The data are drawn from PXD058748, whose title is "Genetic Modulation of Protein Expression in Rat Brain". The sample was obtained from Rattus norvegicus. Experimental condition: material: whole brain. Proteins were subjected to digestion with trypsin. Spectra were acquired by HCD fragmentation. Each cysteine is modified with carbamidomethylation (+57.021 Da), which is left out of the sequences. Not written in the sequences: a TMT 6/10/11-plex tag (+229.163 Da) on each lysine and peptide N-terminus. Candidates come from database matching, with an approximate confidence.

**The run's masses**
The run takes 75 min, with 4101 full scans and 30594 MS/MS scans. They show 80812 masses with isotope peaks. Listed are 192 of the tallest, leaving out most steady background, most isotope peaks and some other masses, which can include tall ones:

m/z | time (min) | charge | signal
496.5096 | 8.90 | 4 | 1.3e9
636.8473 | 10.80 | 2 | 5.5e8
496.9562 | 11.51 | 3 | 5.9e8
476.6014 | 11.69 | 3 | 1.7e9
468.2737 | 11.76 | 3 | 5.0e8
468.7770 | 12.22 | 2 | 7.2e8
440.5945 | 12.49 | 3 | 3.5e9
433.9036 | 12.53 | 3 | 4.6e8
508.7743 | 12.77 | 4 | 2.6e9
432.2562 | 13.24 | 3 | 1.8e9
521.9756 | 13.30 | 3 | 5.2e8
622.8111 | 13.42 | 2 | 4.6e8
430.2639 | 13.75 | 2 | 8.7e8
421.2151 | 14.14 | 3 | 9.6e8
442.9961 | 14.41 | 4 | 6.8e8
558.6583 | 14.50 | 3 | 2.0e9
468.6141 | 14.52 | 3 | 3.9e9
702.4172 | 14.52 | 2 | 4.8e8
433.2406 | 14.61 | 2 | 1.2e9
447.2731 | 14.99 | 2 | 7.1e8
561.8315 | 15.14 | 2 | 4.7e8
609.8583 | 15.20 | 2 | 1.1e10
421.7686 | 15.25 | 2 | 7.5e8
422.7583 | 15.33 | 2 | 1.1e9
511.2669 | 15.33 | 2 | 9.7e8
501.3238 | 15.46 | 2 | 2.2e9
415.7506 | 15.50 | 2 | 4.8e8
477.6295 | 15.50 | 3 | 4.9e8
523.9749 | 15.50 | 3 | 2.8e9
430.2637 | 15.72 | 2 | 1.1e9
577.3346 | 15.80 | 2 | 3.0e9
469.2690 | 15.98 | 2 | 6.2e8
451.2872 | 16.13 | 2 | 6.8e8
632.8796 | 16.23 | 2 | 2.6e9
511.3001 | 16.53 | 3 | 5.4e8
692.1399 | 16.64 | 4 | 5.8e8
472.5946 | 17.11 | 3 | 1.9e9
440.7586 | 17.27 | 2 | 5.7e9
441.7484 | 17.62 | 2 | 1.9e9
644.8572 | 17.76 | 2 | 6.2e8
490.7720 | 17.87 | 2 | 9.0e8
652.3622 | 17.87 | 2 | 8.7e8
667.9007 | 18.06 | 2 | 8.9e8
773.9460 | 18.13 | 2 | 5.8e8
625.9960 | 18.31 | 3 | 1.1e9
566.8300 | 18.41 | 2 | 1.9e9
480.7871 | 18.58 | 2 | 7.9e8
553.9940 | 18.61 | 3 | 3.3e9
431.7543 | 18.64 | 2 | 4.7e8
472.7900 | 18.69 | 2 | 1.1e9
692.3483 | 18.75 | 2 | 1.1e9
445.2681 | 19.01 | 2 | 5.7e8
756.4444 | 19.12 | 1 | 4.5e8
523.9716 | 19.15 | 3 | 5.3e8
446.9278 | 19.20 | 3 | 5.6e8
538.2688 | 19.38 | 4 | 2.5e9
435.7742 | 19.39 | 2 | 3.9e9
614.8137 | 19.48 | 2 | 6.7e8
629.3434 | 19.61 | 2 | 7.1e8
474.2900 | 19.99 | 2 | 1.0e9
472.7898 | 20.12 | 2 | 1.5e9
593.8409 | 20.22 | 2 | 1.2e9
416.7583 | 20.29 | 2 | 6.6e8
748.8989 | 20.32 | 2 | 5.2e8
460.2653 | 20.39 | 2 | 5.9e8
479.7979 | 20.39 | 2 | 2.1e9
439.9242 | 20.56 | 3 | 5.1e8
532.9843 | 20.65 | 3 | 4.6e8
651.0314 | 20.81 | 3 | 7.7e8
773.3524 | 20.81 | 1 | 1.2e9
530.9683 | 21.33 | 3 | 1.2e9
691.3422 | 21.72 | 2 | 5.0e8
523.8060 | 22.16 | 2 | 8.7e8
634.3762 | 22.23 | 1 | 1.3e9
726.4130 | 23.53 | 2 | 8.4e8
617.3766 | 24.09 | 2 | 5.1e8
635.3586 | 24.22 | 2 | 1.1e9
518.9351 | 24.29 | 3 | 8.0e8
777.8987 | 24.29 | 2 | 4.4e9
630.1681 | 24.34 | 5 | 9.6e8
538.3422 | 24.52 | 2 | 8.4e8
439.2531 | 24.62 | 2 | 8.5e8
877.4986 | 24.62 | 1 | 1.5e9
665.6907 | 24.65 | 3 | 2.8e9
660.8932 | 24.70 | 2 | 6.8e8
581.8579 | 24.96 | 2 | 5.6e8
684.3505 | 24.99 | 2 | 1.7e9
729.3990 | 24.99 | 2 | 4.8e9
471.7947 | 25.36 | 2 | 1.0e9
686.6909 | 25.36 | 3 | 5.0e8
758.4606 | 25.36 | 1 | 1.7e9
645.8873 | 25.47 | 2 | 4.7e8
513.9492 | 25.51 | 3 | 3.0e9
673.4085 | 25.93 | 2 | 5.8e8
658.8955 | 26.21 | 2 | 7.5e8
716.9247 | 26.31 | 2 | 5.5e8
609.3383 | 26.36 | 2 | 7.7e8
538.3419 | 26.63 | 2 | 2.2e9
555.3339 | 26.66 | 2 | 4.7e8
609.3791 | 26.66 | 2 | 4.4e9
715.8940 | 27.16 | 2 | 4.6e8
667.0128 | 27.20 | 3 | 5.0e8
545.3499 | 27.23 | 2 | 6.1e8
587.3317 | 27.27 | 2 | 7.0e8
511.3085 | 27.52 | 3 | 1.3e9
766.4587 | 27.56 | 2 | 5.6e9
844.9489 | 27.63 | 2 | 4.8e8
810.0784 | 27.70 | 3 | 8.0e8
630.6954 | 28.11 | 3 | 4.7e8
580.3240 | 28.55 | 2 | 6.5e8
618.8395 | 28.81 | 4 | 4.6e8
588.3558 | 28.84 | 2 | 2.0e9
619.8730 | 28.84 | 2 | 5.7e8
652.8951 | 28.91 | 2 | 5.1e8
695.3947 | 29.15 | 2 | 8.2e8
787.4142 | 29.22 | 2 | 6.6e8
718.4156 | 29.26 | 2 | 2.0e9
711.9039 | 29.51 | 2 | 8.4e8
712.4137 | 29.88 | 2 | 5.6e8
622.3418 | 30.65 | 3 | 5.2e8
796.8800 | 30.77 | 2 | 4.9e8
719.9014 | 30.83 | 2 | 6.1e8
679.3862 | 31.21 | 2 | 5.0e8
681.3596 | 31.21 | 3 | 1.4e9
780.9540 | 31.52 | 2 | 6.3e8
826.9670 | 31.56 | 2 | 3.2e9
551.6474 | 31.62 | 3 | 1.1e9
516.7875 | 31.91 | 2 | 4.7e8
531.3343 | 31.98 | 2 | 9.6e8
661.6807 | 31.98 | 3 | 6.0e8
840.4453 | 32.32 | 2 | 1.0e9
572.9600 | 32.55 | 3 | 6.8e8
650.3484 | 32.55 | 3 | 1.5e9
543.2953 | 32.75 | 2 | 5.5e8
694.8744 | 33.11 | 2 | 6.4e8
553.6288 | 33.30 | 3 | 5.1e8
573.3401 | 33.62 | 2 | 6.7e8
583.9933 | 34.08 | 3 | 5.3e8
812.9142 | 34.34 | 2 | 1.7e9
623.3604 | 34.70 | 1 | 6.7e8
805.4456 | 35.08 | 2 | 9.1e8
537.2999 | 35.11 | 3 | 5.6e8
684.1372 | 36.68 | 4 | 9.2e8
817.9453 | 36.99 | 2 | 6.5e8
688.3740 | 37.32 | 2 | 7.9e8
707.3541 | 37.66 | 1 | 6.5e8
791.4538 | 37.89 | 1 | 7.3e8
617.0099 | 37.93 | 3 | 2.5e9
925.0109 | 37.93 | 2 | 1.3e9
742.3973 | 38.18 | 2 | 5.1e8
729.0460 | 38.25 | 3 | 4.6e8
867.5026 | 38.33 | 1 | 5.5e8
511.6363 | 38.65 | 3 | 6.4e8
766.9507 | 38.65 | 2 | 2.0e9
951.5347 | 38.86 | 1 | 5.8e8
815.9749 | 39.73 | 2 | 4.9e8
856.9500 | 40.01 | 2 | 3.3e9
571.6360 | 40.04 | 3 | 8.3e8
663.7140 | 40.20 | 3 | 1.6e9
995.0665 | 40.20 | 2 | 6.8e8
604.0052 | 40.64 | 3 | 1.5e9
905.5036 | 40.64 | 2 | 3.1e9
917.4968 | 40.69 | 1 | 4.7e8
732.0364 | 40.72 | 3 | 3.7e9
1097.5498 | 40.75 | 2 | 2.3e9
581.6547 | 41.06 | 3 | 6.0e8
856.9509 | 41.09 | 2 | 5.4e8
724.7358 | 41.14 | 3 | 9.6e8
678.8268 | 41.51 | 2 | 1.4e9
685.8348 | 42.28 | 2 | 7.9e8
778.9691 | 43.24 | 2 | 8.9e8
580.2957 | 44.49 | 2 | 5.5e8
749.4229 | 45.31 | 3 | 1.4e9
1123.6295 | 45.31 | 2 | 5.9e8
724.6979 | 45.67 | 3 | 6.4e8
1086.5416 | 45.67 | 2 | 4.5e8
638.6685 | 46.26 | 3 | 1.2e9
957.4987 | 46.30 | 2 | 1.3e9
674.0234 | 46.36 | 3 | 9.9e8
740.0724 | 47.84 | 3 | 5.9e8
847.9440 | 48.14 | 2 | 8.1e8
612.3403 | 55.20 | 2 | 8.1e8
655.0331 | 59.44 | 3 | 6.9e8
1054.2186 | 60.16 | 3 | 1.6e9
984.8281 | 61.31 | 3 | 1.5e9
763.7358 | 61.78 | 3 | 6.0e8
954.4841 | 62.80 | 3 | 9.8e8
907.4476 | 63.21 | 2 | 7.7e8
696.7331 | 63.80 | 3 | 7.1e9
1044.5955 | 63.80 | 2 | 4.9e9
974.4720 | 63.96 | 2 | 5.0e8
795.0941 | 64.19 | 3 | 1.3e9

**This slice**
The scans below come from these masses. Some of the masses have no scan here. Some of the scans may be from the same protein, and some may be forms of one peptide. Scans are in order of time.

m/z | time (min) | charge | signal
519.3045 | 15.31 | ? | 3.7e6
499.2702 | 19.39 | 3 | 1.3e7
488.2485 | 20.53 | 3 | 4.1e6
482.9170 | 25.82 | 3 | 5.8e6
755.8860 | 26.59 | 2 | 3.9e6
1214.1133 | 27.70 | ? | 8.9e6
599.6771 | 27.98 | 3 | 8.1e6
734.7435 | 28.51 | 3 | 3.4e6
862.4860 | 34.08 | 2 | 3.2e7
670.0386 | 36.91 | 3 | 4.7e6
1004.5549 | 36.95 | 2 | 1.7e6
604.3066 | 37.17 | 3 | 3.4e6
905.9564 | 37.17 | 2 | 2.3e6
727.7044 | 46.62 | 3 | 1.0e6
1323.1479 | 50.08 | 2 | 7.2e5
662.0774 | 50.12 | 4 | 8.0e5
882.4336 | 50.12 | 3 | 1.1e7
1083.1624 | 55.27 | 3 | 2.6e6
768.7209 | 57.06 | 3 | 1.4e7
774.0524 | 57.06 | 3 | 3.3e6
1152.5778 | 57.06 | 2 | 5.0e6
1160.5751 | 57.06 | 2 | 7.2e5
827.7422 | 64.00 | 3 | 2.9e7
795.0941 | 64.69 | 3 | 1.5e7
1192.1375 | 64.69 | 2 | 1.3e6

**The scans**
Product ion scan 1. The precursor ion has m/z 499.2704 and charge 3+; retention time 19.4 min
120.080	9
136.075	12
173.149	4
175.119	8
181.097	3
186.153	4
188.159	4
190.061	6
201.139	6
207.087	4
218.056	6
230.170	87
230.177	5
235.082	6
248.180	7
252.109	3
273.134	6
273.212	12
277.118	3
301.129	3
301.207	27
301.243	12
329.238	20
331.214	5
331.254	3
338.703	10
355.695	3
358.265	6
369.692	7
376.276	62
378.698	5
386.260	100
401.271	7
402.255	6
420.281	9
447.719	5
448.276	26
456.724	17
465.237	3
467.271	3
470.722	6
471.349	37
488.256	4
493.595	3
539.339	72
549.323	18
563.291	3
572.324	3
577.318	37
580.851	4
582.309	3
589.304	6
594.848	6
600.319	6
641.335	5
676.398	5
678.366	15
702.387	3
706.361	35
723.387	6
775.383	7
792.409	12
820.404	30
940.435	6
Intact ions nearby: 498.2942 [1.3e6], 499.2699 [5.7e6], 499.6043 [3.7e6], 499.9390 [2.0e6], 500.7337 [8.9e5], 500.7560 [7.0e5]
Call: AFEENHYK
Match confidence: secure
From: Metalloreductase STEAP3 (Steap3, Q5RKL5)
Explained peaks: 120.080 imm. F, 136.075 imm. Y, 230.170 whole tag, 252.109 internal-NH, 273.134 internal-HY-CO, 273.212 a1, 277.118 internal-FE, 301.129 internal-HY, 301.207 b1, 338.703 y3^2, 358.265 y1-H2O, 376.276 y1, 420.281 a2, 448.276 b2, 470.722 b6-NH3^2, 493.595 p-NH3^3, 539.339 y2, 549.323 a3, 577.318 b3, 676.398 y3, 678.366 a4, 706.361 b4, 792.409 a5, 820.404 b5, 940.435 b6-NH3

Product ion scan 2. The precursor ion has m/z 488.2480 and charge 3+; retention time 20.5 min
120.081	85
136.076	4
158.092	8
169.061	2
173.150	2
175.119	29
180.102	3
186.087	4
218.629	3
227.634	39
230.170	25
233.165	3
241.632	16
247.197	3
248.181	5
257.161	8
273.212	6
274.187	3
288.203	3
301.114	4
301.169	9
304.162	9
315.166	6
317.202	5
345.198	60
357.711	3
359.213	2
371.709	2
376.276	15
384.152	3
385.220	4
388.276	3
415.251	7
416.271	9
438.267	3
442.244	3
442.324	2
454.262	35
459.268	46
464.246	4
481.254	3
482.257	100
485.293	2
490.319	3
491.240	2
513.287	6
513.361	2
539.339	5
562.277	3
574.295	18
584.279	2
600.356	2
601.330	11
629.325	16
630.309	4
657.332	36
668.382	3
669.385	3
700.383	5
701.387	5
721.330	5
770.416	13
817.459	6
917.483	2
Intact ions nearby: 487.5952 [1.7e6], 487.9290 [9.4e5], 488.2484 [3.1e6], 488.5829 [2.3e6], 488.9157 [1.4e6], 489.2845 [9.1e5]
Call: DHFLM(+15.99)DGQVR
Match confidence: secure
From: Semaphorin 4B (Sema4b, F1LSV0)
Explained peaks: 120.081 imm. F, 158.092 y1-NH3, 175.119 y1, 186.087 internal-GQ, 230.170 whole tag, 241.632 b2^2, 257.161 y2-NH3, 274.187 y2, 301.114 internal-DGQ, 315.166 b3^2, 317.202 a1, 345.198 b1, 371.709 b4^2, 385.220 y3-NH3, 442.244 y4-NH3, 454.262 a2, 459.268 y4, 464.246 b2-H2O, 482.257 b2, 491.240 y8^2, 574.295 y5, 601.330 a3, 629.325 b3, 657.332 y6-CH4SO, 721.330 y6, 770.416 y7-CH4SO, 917.483 y8-CH4SO

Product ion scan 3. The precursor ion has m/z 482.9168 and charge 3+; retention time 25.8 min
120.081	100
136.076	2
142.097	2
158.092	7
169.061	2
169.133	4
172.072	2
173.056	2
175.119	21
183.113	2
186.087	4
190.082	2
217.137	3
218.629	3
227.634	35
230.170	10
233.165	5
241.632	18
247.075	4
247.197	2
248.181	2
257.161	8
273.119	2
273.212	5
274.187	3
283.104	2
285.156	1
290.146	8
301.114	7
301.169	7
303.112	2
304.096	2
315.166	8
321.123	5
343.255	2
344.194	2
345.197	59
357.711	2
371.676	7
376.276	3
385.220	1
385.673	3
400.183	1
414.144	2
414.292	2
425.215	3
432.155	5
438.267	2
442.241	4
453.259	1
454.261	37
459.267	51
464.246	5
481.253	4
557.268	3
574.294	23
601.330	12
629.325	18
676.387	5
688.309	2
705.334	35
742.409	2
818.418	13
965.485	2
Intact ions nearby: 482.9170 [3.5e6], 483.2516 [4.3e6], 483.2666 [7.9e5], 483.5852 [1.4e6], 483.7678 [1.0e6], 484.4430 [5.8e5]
Against scan 2, this peptide measures about 15.99 Da lighter. Shared peaks include scan 2's b1, b2^2, b3, b3^2, y1, y2, y4 and y5. Shifted by that mass: that scan's y6 to 705.334.
Call: DHFLMDGQVR
Match confidence: secure
From: Semaphorin 4B (Sema4b, F1LSV0)
Explained peaks: 120.081 imm. F, 158.092 y1-NH3, 173.056 internal-DG, 175.119 y1, 186.087 internal-GQ, 230.170 whole tag, 241.632 b2^2, 247.075 internal-MD, 257.161 y2-NH3, 274.187 y2, 285.156 internal-GQV, 301.114 internal-DGQ, 304.096 internal-MDG, 315.166 b3^2, 345.197 b1, 385.220 y3-NH3, 400.183 internal-DGQV, 432.155 internal-MDGQ, 442.241 y4-NH3, 454.261 a2, 459.267 y4, 464.246 b2-H2O, 557.268 y5-NH3, 574.294 y5, 601.330 a3, 629.325 b3, 688.309 y6-NH3, 705.334 y6, 742.409 b4, 818.418 y7, 965.485 y8

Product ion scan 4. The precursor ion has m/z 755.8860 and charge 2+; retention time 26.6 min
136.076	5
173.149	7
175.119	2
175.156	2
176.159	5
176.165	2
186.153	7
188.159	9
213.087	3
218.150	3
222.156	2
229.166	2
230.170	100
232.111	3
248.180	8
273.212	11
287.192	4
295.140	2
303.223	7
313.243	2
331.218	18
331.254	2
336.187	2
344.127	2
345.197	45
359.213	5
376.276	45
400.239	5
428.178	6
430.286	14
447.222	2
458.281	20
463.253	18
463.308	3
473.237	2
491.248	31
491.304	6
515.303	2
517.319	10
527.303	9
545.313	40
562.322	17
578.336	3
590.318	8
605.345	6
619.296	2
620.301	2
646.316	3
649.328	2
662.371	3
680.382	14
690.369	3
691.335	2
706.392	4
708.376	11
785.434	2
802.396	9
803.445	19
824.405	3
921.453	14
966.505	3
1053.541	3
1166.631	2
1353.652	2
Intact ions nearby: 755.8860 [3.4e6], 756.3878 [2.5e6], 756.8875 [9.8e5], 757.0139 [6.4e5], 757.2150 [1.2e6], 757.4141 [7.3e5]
Call: TCVPDMSDK
Match confidence: secure
From: Diacylglycerol kinase alpha (Dgka, P51556)
Explained peaks: 230.170 whole tag, 303.223 a1, 331.218 b1, 344.127 internal-PDM, 376.276 y1, 463.253 a2, 473.237 b2-H2O, 491.248 b2, 491.304 y2, 562.322 a3, 578.336 y3, 590.318 b3, 802.396 b5, 824.405 y5, 921.453 y6
Likely interfering peptide: DLSYPTNDK [z=2] - 458.281 b2, 545.313 b3, 605.345 y3, 706.392 y4, 708.376 b4, 803.445 y5, 966.505 y6, 1053.541 y7, 1166.631 y8

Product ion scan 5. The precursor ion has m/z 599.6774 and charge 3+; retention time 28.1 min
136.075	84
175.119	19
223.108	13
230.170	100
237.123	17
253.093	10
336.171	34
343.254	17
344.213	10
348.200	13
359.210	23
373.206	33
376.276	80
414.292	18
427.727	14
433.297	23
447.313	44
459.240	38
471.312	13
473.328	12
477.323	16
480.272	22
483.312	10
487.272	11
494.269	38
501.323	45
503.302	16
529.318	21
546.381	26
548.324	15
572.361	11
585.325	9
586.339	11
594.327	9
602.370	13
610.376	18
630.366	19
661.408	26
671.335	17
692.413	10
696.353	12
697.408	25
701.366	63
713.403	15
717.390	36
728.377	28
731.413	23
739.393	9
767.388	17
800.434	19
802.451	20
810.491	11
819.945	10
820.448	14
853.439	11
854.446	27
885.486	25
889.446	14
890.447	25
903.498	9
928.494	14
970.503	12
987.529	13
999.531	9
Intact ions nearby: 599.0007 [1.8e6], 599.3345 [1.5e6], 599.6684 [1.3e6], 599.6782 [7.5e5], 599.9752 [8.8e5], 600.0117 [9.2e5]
Call: ERTEIELSYAK
Match confidence: secure
From: Formin-binding protein 1 (Fnbp1, Q8R511)
Explained peaks: 136.075 imm. Y, 230.170 whole tag, 359.210 b1, 373.206 b4^2, 376.276 y1, 447.313 y2, 480.272 y10^3, 494.269 b6^2, 585.325 b8-H2O^2, 594.327 b8^2, 610.376 y3, 697.408 y4, 728.377 b4-NH3, 810.491 y5, 970.503 b6-NH3, 987.529 b6

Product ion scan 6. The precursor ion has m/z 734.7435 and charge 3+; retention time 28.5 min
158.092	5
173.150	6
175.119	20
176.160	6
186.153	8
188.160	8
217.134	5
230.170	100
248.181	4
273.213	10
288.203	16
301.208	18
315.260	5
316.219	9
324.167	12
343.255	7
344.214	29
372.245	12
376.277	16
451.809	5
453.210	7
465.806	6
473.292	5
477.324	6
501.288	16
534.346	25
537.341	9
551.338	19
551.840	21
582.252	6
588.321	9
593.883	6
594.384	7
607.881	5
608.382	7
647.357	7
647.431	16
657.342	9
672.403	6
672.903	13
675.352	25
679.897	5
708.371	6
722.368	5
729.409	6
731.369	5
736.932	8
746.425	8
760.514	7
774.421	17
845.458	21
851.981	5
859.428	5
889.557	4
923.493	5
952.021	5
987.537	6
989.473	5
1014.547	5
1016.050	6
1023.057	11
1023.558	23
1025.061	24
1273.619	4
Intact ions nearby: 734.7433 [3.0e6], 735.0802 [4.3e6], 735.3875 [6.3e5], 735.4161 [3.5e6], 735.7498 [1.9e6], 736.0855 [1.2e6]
Call: IKTEGNLEQANEELR
Match confidence: probable
From: Voltage-dependent L-type calcium channel subunit alpha-1C (Cacna1c, P22002) (or a close relative)
Explained peaks: 158.092 y1-NH3, 175.119 y1, 230.170 whole tag, 288.203 y2, 315.260 a1, 343.255 b1, 465.806 b4^2, 551.338 b6^2, 551.840 b6^2 iso1, 607.881 b7^2, 672.403 b8^2, 731.369 y6, 859.428 y7, 1014.547 b14^2
Likely interfering peptide: AAESSVAPSREELLGTK [z=3] - 372.245 b2, 376.277 y1, 477.324 y2, 501.288 b3, 534.346 y3, 588.321 b4, 647.431 y4, 675.352 b5, 760.514 y5, 774.421 b6, 845.458 b7, 889.557 y6

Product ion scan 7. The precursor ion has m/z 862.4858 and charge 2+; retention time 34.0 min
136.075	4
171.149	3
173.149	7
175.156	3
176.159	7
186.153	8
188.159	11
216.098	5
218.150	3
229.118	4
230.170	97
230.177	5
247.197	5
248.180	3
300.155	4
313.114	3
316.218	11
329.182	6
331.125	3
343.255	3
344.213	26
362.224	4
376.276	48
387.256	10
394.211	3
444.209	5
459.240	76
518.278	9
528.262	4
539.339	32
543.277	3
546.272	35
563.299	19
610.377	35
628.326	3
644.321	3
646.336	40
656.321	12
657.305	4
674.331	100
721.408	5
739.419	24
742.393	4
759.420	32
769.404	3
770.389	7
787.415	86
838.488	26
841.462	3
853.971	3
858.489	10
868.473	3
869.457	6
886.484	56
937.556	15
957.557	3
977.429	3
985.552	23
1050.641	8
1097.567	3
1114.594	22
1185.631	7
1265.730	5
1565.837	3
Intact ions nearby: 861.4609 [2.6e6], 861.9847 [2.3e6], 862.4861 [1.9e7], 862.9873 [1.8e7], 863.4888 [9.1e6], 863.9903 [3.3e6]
Call: NDSQLVVEAYK
Match confidence: secure
From: Formin-binding protein 1 (Fnbp1, Q8R511)
Explained peaks: 136.075 imm. Y, 216.098 internal-SQ, 229.118 internal-VE, 230.170 whole tag, 300.155 internal-VEA, 313.114 internal-DSQ-H2O, 316.218 a1, 329.182 internal-SQL, 331.125 internal-DSQ, 344.213 b1, 376.276 y1, 444.209 internal-DSQL, 459.240 b2, 518.278 a3, 528.262 b3-H2O, 539.339 y2, 546.272 b3, 610.377 y3, 646.336 a4, 656.321 b4-H2O, 657.305 b4-NH3, 674.331 b4, 721.408 y4-H2O, 739.419 y4, 759.420 a5, 769.404 b5-H2O, 770.389 b5-NH3, 787.415 b5, 838.488 y5, 853.971 p-NH3^2, 858.489 a6, 868.473 b6-H2O, 869.457 b6-NH3, 886.484 b6, 937.556 y6, 957.557 a7, 985.552 b7, 1050.641 y7, 1097.567 b8-NH3, 1114.594 b8, 1185.631 b9, 1265.730 y9

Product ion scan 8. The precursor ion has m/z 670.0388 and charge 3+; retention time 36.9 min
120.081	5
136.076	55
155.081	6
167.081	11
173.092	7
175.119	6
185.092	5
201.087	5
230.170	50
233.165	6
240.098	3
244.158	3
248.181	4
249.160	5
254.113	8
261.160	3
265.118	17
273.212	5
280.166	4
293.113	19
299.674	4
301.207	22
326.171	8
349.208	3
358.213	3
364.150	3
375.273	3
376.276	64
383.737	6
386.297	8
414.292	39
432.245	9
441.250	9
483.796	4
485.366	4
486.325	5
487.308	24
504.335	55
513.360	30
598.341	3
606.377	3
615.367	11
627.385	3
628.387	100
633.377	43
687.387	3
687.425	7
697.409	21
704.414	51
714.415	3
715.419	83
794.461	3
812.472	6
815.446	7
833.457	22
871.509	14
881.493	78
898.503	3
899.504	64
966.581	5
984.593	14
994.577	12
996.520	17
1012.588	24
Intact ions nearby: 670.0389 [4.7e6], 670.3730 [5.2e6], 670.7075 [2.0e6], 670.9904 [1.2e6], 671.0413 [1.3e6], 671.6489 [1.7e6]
Call: AIVDSPSIYEAEQK
Match confidence: secure
From: Adhesion G protein-coupled receptor L2 (Adgrl2, O88923)
Explained peaks: 136.076 imm. Y, 167.081 internal-SP-H2O, 173.092 internal-EA-CO, 185.092 internal-SP, 201.087 internal-EA, 230.170 whole tag, 244.158 y2-NH3^2, 265.118 internal-YE-CO, 273.212 a1, 293.113 internal-YE, 301.207 b1, 364.150 internal-YEA, 376.276 y1, 386.297 a2, 414.292 b2, 485.366 a3, 486.325 y2-H2O, 487.308 y2-NH3, 504.335 y2, 513.360 b3, 615.367 y3-H2O, 628.387 b4, 633.377 y3, 687.387 y4-NH3, 687.425 a5, 697.409 b5-H2O, 704.414 y4, 715.419 b5, 794.461 b6-H2O, 812.472 b6, 815.446 y5-H2O, 833.457 y5, 871.509 a7, 881.493 b7-H2O, 899.504 b7, 984.593 a8, 994.577 b8-H2O, 996.520 y6, 1012.588 b8

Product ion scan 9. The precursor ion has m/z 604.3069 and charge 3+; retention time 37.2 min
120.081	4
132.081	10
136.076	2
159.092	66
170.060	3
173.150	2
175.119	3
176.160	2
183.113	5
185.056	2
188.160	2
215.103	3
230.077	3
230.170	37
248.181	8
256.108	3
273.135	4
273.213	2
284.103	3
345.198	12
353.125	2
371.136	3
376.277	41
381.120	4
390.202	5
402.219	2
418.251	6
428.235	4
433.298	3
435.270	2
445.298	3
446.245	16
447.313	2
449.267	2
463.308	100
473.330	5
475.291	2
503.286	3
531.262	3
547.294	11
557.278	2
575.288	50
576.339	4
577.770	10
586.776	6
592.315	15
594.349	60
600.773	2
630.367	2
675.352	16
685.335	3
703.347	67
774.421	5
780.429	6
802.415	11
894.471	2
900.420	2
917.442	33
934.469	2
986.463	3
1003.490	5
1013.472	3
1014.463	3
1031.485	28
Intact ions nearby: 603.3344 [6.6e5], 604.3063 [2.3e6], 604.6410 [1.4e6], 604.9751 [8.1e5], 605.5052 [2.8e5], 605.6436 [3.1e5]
Call: DTEQVDNWMSK
Match confidence: secure
From: Spectrin alpha chain, non-erythrocytic 1 (Sptan1, P16086)
Explained peaks: 159.092 imm. W, 215.103 internal-VD, 230.077 internal-DN, 230.170 whole tag, 345.198 b1, 376.277 y1, 418.251 a2, 428.235 b2-H2O, 445.298 y2-H2O, 446.245 b2, 463.308 y2, 547.294 a3, 557.278 b3-H2O, 575.288 b3, 576.339 y3-H2O, 594.349 y3, 675.352 a4, 685.335 b4-H2O, 703.347 b4, 774.421 a5, 780.429 y4, 802.415 b5, 894.471 y5, 900.420 b6-NH3, 917.442 b6, 1003.490 a7, 1013.472 b7-H2O, 1014.463 b7-NH3, 1031.485 b7

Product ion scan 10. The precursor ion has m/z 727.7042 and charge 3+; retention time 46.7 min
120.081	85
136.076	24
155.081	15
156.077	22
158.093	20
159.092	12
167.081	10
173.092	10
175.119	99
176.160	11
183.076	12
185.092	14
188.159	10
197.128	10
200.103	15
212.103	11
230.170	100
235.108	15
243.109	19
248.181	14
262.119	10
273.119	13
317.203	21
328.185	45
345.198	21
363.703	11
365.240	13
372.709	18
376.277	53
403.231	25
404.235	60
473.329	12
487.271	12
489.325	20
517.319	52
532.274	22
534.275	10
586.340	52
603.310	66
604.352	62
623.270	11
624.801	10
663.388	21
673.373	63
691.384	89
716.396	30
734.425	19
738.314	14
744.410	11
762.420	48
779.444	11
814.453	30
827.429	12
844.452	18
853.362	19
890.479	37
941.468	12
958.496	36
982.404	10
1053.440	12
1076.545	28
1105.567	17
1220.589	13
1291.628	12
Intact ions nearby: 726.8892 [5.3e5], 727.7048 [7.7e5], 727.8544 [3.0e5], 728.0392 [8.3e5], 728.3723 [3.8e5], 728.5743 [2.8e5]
Call: SSLSSAQADFNQLAELDR
Match confidence: secure
From: Spectrin alpha chain, non-erythrocytic 1 (Sptan1, P16086)
Explained peaks: 120.081 imm. F, 158.093 y1-NH3, 175.119 y1, 200.103 internal-AQ, 230.170 whole tag, 243.109 internal-NQ, 262.119 internal-FN, 273.119 y2-NH3, 317.203 b1, 403.231 y3, 404.235 b2, 489.325 a3, 517.319 b3, 532.274 y4, 586.340 b4-H2O, 603.310 y5, 604.352 b4, 663.388 a5, 673.373 b5-H2O, 691.384 b5, 716.396 y6, 734.425 a6, 744.410 b6-H2O, 762.420 b6, 827.429 y7-NH3, 844.452 y7, 890.479 b7, 941.468 y8-NH3, 958.496 y8, 1076.545 b9, 1105.567 y9, 1220.589 y10, 1291.628 y11

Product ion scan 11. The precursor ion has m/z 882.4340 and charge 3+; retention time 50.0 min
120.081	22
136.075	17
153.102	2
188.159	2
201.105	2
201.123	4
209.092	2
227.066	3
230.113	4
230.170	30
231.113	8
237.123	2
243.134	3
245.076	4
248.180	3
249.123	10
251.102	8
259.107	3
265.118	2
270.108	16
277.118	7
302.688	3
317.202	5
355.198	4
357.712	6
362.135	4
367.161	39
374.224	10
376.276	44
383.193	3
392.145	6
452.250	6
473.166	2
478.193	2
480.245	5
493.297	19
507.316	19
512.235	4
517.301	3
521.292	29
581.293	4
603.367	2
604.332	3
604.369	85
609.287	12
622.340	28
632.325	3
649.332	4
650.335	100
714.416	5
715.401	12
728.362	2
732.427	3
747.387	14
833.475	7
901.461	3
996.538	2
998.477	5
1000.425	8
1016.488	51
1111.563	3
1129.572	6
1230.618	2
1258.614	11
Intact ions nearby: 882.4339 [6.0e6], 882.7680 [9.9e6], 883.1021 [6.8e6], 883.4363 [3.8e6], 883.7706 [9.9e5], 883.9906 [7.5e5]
Call: SGFEPPGDIEFEDYTQPMK
Match confidence: secure
From: Formin-binding protein 1 (Fnbp1, Q8R511)
Explained peaks: 120.081 imm. F, 136.075 imm. Y, 227.066 internal-ED-H2O, 230.113 internal-TQ, 230.170 whole tag, 237.123 internal-YT-CO, 243.134 internal-IE, 245.076 internal-ED, 249.123 internal-FE-CO, 259.107 internal-FE-H2O, 265.118 internal-YT, 270.108 internal-PGD, 277.118 internal-FE, 302.688 y3^2, 317.202 b1, 367.161 internal-PPGD, 374.224 b2, 376.276 y1, 383.193 internal-PGDI, 392.145 internal-FED, 480.245 internal-PPGDI, 493.297 a3, 507.316 y2, 512.235 internal-PGDIE, 521.292 b3, 604.369 y3, 609.287 internal-PPGDIE, 622.340 a4, 632.325 b4-H2O, 650.335 b4, 714.416 y4-H2O, 715.401 y4-NH3, 732.427 y4, 747.387 b5, 833.475 y5, 901.461 b7, 996.538 y6, 998.477 y15^2, 1016.488 b8, 1111.563 y7, 1129.572 b9, 1230.618 a10, 1258.614 b10

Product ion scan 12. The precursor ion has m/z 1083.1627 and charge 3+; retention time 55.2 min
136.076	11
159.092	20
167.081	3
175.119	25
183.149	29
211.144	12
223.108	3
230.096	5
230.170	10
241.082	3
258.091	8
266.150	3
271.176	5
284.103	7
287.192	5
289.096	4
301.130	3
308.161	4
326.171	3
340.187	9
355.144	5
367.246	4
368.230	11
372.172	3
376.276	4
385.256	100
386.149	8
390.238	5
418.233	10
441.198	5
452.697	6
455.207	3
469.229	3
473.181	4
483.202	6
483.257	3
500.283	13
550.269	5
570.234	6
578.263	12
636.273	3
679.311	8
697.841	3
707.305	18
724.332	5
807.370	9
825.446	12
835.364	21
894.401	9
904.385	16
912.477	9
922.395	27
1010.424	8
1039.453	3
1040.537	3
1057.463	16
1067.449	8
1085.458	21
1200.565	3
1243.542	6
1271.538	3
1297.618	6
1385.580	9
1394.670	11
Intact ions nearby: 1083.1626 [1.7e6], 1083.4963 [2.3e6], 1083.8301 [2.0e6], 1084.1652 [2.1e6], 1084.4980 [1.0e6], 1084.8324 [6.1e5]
Call: GMCEQSYWNPLEEPPCQSPLDDPLR
Match confidence: secure
From: Tetratricopeptide repeat protein 7B (Ttc7b, A0A8I6A7F1)
Explained peaks: 136.076 imm. Y, 159.092 imm. W, 175.119 y1, 183.149 internal-PL-CO, 211.144 internal-PL, 230.096 internal-PC-CO, 230.170 whole tag, 258.091 internal-PC, 271.176 y2-NH3, 287.192 b1, 289.096 internal-CQ, 301.130 internal-WN, 308.161 y5^2, 326.171 internal-PLD, 340.187 internal-PLE, 355.144 internal-PPC, 367.246 y3-H2O, 368.230 y3-NH3, 385.256 y3, 386.149 internal-PCQ, 390.238 a2, 418.233 b2, 441.198 internal-PLDD, 469.229 internal-PLEE, 473.181 internal-PCQS, 483.202 internal-PPCQ, 483.257 y4-NH3, 500.283 y4, 550.269 a3, 570.234 internal-PPCQS, 578.263 b3, 679.311 a4, 697.841 y12^2, 707.305 b4, 807.370 a5, 825.446 y7, 835.364 b5, 894.401 a6, 904.385 b6-H2O, 912.477 y8, 922.395 b6, 1040.537 y9, 1057.463 a7, 1067.449 b7-H2O, 1085.458 b7, 1200.565 y10, 1243.542 a8, 1271.538 b8, 1297.618 y11, 1385.580 b9, 1394.670 y12

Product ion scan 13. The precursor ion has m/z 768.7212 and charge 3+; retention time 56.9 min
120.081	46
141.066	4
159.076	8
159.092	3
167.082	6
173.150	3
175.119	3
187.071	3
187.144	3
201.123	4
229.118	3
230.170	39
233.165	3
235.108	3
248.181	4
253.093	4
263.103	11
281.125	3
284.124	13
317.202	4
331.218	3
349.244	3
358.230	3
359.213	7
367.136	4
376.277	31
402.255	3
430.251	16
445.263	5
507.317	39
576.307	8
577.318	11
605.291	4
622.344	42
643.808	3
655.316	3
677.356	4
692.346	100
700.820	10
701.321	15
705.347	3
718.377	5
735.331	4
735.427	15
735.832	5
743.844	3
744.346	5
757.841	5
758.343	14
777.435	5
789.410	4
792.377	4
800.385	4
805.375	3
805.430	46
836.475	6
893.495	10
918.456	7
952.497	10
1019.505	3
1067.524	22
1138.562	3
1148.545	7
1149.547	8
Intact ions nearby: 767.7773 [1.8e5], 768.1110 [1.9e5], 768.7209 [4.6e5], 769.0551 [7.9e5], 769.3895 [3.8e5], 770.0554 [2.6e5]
Call: EAFDLFDADGTGTIDMK
Match confidence: secure
From: Centrin 2 (Cetn2, G3V9W0)
Explained peaks: 120.081 imm. F, 141.066 internal-GT-H2O, 159.076 internal-GT, 187.071 internal-DA, 201.123 internal-DL-CO, 229.118 internal-DL, 230.170 whole tag, 235.108 internal-FD-CO, 263.103 internal-FD, 331.218 a1, 359.213 b1, 376.277 y1, 402.255 a2, 430.251 b2, 507.317 y2, 577.318 b3, 622.344 y3, 692.346 b4, 735.427 y4, 777.435 a5, 805.430 b5, 836.475 y5, 893.495 y6, 952.497 b6, 1067.524 b7, 1138.562 b8

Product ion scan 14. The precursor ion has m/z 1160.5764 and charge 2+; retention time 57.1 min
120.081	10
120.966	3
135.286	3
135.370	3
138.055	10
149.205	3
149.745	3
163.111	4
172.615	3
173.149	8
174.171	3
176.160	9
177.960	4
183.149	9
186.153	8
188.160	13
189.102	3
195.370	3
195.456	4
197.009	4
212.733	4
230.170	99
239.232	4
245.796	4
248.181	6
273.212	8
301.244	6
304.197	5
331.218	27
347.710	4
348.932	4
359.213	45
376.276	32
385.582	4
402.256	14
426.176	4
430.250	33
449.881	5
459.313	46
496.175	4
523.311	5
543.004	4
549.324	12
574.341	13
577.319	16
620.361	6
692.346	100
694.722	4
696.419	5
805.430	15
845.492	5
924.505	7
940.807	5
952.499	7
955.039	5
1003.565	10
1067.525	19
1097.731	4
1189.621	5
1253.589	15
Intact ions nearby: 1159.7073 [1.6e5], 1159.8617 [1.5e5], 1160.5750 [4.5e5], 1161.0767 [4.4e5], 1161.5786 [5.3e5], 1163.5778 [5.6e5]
Compared with scan 13, the neutral mass is about 16.00 Da heavier. Recurring here: scan 13's b1, b2, b3, b4, b5, b6, b7 and y1. Shifted by that mass: that scan's y2 to 523.311.
Call: EAFDLFDADGTGTIDM(+15.99)K
Match confidence: secure
From: Centrin 2 (Cetn2, G3V9W0)
Explained peaks: 120.081 imm. F, 230.170 whole tag, 331.218 a1, 359.213 b1, 376.276 y1, 402.256 a2, 430.250 b2, 459.313 y2-CH4SO, 523.311 y2, 549.324 a3, 574.341 y3-CH4SO, 577.319 b3, 692.346 b4, 805.430 b5, 845.492 y6-CH4SO, 924.505 a6, 952.499 b6, 1003.565 y8-CH4SO, 1067.525 b7, 1189.621 y10-CH4SO, 1253.589 b9

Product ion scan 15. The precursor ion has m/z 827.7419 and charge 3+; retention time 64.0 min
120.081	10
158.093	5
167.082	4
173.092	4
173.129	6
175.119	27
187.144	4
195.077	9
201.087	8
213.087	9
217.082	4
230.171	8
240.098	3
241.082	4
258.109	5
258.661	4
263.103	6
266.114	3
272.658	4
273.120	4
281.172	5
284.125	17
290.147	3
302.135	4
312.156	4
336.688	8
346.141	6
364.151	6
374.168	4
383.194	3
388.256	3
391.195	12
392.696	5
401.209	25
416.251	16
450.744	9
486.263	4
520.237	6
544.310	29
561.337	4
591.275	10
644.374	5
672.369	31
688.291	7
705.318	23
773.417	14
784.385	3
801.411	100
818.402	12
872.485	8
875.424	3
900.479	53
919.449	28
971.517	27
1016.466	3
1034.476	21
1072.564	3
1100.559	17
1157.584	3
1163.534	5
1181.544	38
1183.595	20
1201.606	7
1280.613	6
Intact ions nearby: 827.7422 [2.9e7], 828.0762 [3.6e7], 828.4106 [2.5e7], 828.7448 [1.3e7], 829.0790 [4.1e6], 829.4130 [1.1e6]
Call: WQQEVAETVFDTINAETDR
Match confidence: secure
From: Beta-adrenergic receptor kinase 1 (Grk2, P26817)
Explained peaks: 120.081 imm. F, 158.093 y1-NH3, 173.092 internal-AE-CO, 175.119 y1, 201.087 internal-AE, 217.082 internal-DT, 230.171 whole tag, 240.098 internal-QE-H2O, 258.109 internal-QE, 263.103 internal-FD, 273.120 y2-NH3, 284.125 internal-AET-H2O, 290.147 y2, 302.135 internal-AET, 346.141 internal-FDT-H2O, 364.151 internal-FDT, 374.168 y3-NH3, 388.256 a1, 391.195 y3, 416.251 b1, 520.237 y4, 544.310 b2, 591.275 y5, 644.374 a3, 672.369 b3, 688.291 y6-NH3, 705.318 y6, 773.417 a4, 784.385 b4-NH3, 801.411 b4, 818.402 y7, 872.485 a5, 900.479 b5, 919.449 y8, 971.517 b6, 1016.466 y9-H2O, 1034.476 y9, 1072.564 a7, 1100.559 b7, 1163.534 y10-H2O, 1181.544 y10, 1183.595 b8-H2O, 1201.606 b8, 1280.613 y11

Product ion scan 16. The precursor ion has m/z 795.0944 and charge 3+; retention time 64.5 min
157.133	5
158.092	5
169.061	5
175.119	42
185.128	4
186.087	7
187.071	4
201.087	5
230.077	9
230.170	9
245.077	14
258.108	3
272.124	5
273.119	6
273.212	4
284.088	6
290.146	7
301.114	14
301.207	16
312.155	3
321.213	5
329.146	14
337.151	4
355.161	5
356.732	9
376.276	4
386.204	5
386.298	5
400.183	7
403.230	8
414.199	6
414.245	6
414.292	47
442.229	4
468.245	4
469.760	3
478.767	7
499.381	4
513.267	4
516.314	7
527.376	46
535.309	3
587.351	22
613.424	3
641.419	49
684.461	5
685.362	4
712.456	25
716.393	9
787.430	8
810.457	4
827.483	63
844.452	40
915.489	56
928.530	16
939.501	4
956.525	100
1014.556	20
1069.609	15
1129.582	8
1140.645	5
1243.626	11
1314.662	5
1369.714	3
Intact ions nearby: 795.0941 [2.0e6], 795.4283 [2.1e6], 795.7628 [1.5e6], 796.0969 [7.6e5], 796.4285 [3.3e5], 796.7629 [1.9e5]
Call: ALINADELANDVAGAEALLDR
Match confidence: secure
From: Spectrin alpha chain, non-erythrocytic 1 (Sptan1, P16086)
Explained peaks: 157.133 internal-LA-CO, 158.092 y1-NH3, 175.119 y1, 185.128 internal-LA, 186.087 internal-NA, 187.071 internal-AD, 201.087 internal-AE, 230.077 internal-ND, 230.170 whole tag, 245.077 internal-DE, 258.108 internal-GAE, 272.124 internal-AEA, 273.119 y2-NH3, 273.212 a1, 290.146 y2, 301.114 internal-NAD, 301.207 b1, 329.146 internal-NDV, 386.204 y3-NH3, 386.298 a2, 400.183 internal-ANDV, 403.230 y3, 414.199 internal-INAD, 414.292 b2, 499.381 a3, 516.314 y4, 527.376 b3, 587.351 y5, 613.424 a4, 641.419 b4, 684.461 a5, 712.456 b5, 716.393 y6, 787.430 y7, 810.457 b6-NH3, 827.483 b6, 844.452 y8, 915.489 y9, 928.530 a7, 939.501 b7-NH3, 956.525 b7, 1014.556 y10, 1069.609 b8, 1129.582 y11, 1140.645 b9, 1243.626 y12, 1314.662 y13, 1369.714 b11

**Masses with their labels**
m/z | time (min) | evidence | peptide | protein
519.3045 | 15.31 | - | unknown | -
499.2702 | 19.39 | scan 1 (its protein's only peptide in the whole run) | AFEENHYK | Steap3 (rests on one peptide)
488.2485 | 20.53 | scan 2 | DHFLM(+15.99)DGQVR | Sema4b
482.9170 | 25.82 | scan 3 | DHFLMDGQVR | Sema4b
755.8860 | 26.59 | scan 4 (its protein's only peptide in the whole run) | TCVPDMSDK | Dgka (rests on one peptide)
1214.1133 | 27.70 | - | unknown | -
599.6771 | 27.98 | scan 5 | ERTEIELSYAK | Fnbp1
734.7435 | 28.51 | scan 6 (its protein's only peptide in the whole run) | IKTEGNLEQANEELR | Cacna1c (or a close relative) (rests on one peptide)
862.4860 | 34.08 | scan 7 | NDSQLVVEAYK | Fnbp1
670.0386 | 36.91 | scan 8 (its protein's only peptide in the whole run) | AIVDSPSIYEAEQK | Adgrl2 (rests on one peptide)
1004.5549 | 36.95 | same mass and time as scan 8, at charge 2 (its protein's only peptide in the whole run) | AIVDSPSIYEAEQK | Adgrl2 (rests on one peptide)
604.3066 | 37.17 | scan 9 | DTEQVDNWMSK | Sptan1
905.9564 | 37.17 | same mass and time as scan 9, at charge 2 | DTEQVDNWMSK | Sptan1
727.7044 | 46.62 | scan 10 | SSLSSAQADFNQLAELDR | Sptan1
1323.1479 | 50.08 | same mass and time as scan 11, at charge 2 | SGFEPPGDIEFEDYTQPMK | Fnbp1
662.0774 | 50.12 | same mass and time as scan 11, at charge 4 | SGFEPPGDIEFEDYTQPMK | Fnbp1
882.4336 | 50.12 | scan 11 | SGFEPPGDIEFEDYTQPMK | Fnbp1
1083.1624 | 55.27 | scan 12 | GMCEQSYWNPLEEPPCQSPLDDPLR | Ttc7b
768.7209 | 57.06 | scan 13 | EAFDLFDADGTGTIDMK | Cetn2
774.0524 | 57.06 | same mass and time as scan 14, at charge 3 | EAFDLFDADGTGTIDM(+15.99)K | Cetn2
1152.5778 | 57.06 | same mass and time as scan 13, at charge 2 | EAFDLFDADGTGTIDMK | Cetn2
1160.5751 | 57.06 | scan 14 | EAFDLFDADGTGTIDM(+15.99)K | Cetn2
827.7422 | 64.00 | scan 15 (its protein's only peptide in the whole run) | WQQEVAETVFDTINAETDR | Grk2 (rests on one peptide)
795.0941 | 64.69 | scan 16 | ALINADELANDVAGAEALLDR | Sptan1
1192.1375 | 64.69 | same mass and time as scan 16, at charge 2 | ALINADELANDVAGAEALLDR | Sptan1

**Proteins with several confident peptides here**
- Scans 5, 7 and 11: 3 peptides of Formin-binding protein 1 (Fnbp1, Q8R511). These scans cover residues 34-44 and 263-292 of its 616 residues.
- Scans 9, 10 and 16: 3 peptides of Spectrin alpha chain, non-erythrocytic 1 (Sptan1, P16086). These scans cover residues 382-402, 475-485 and 2138-2155 of its 2472 residues.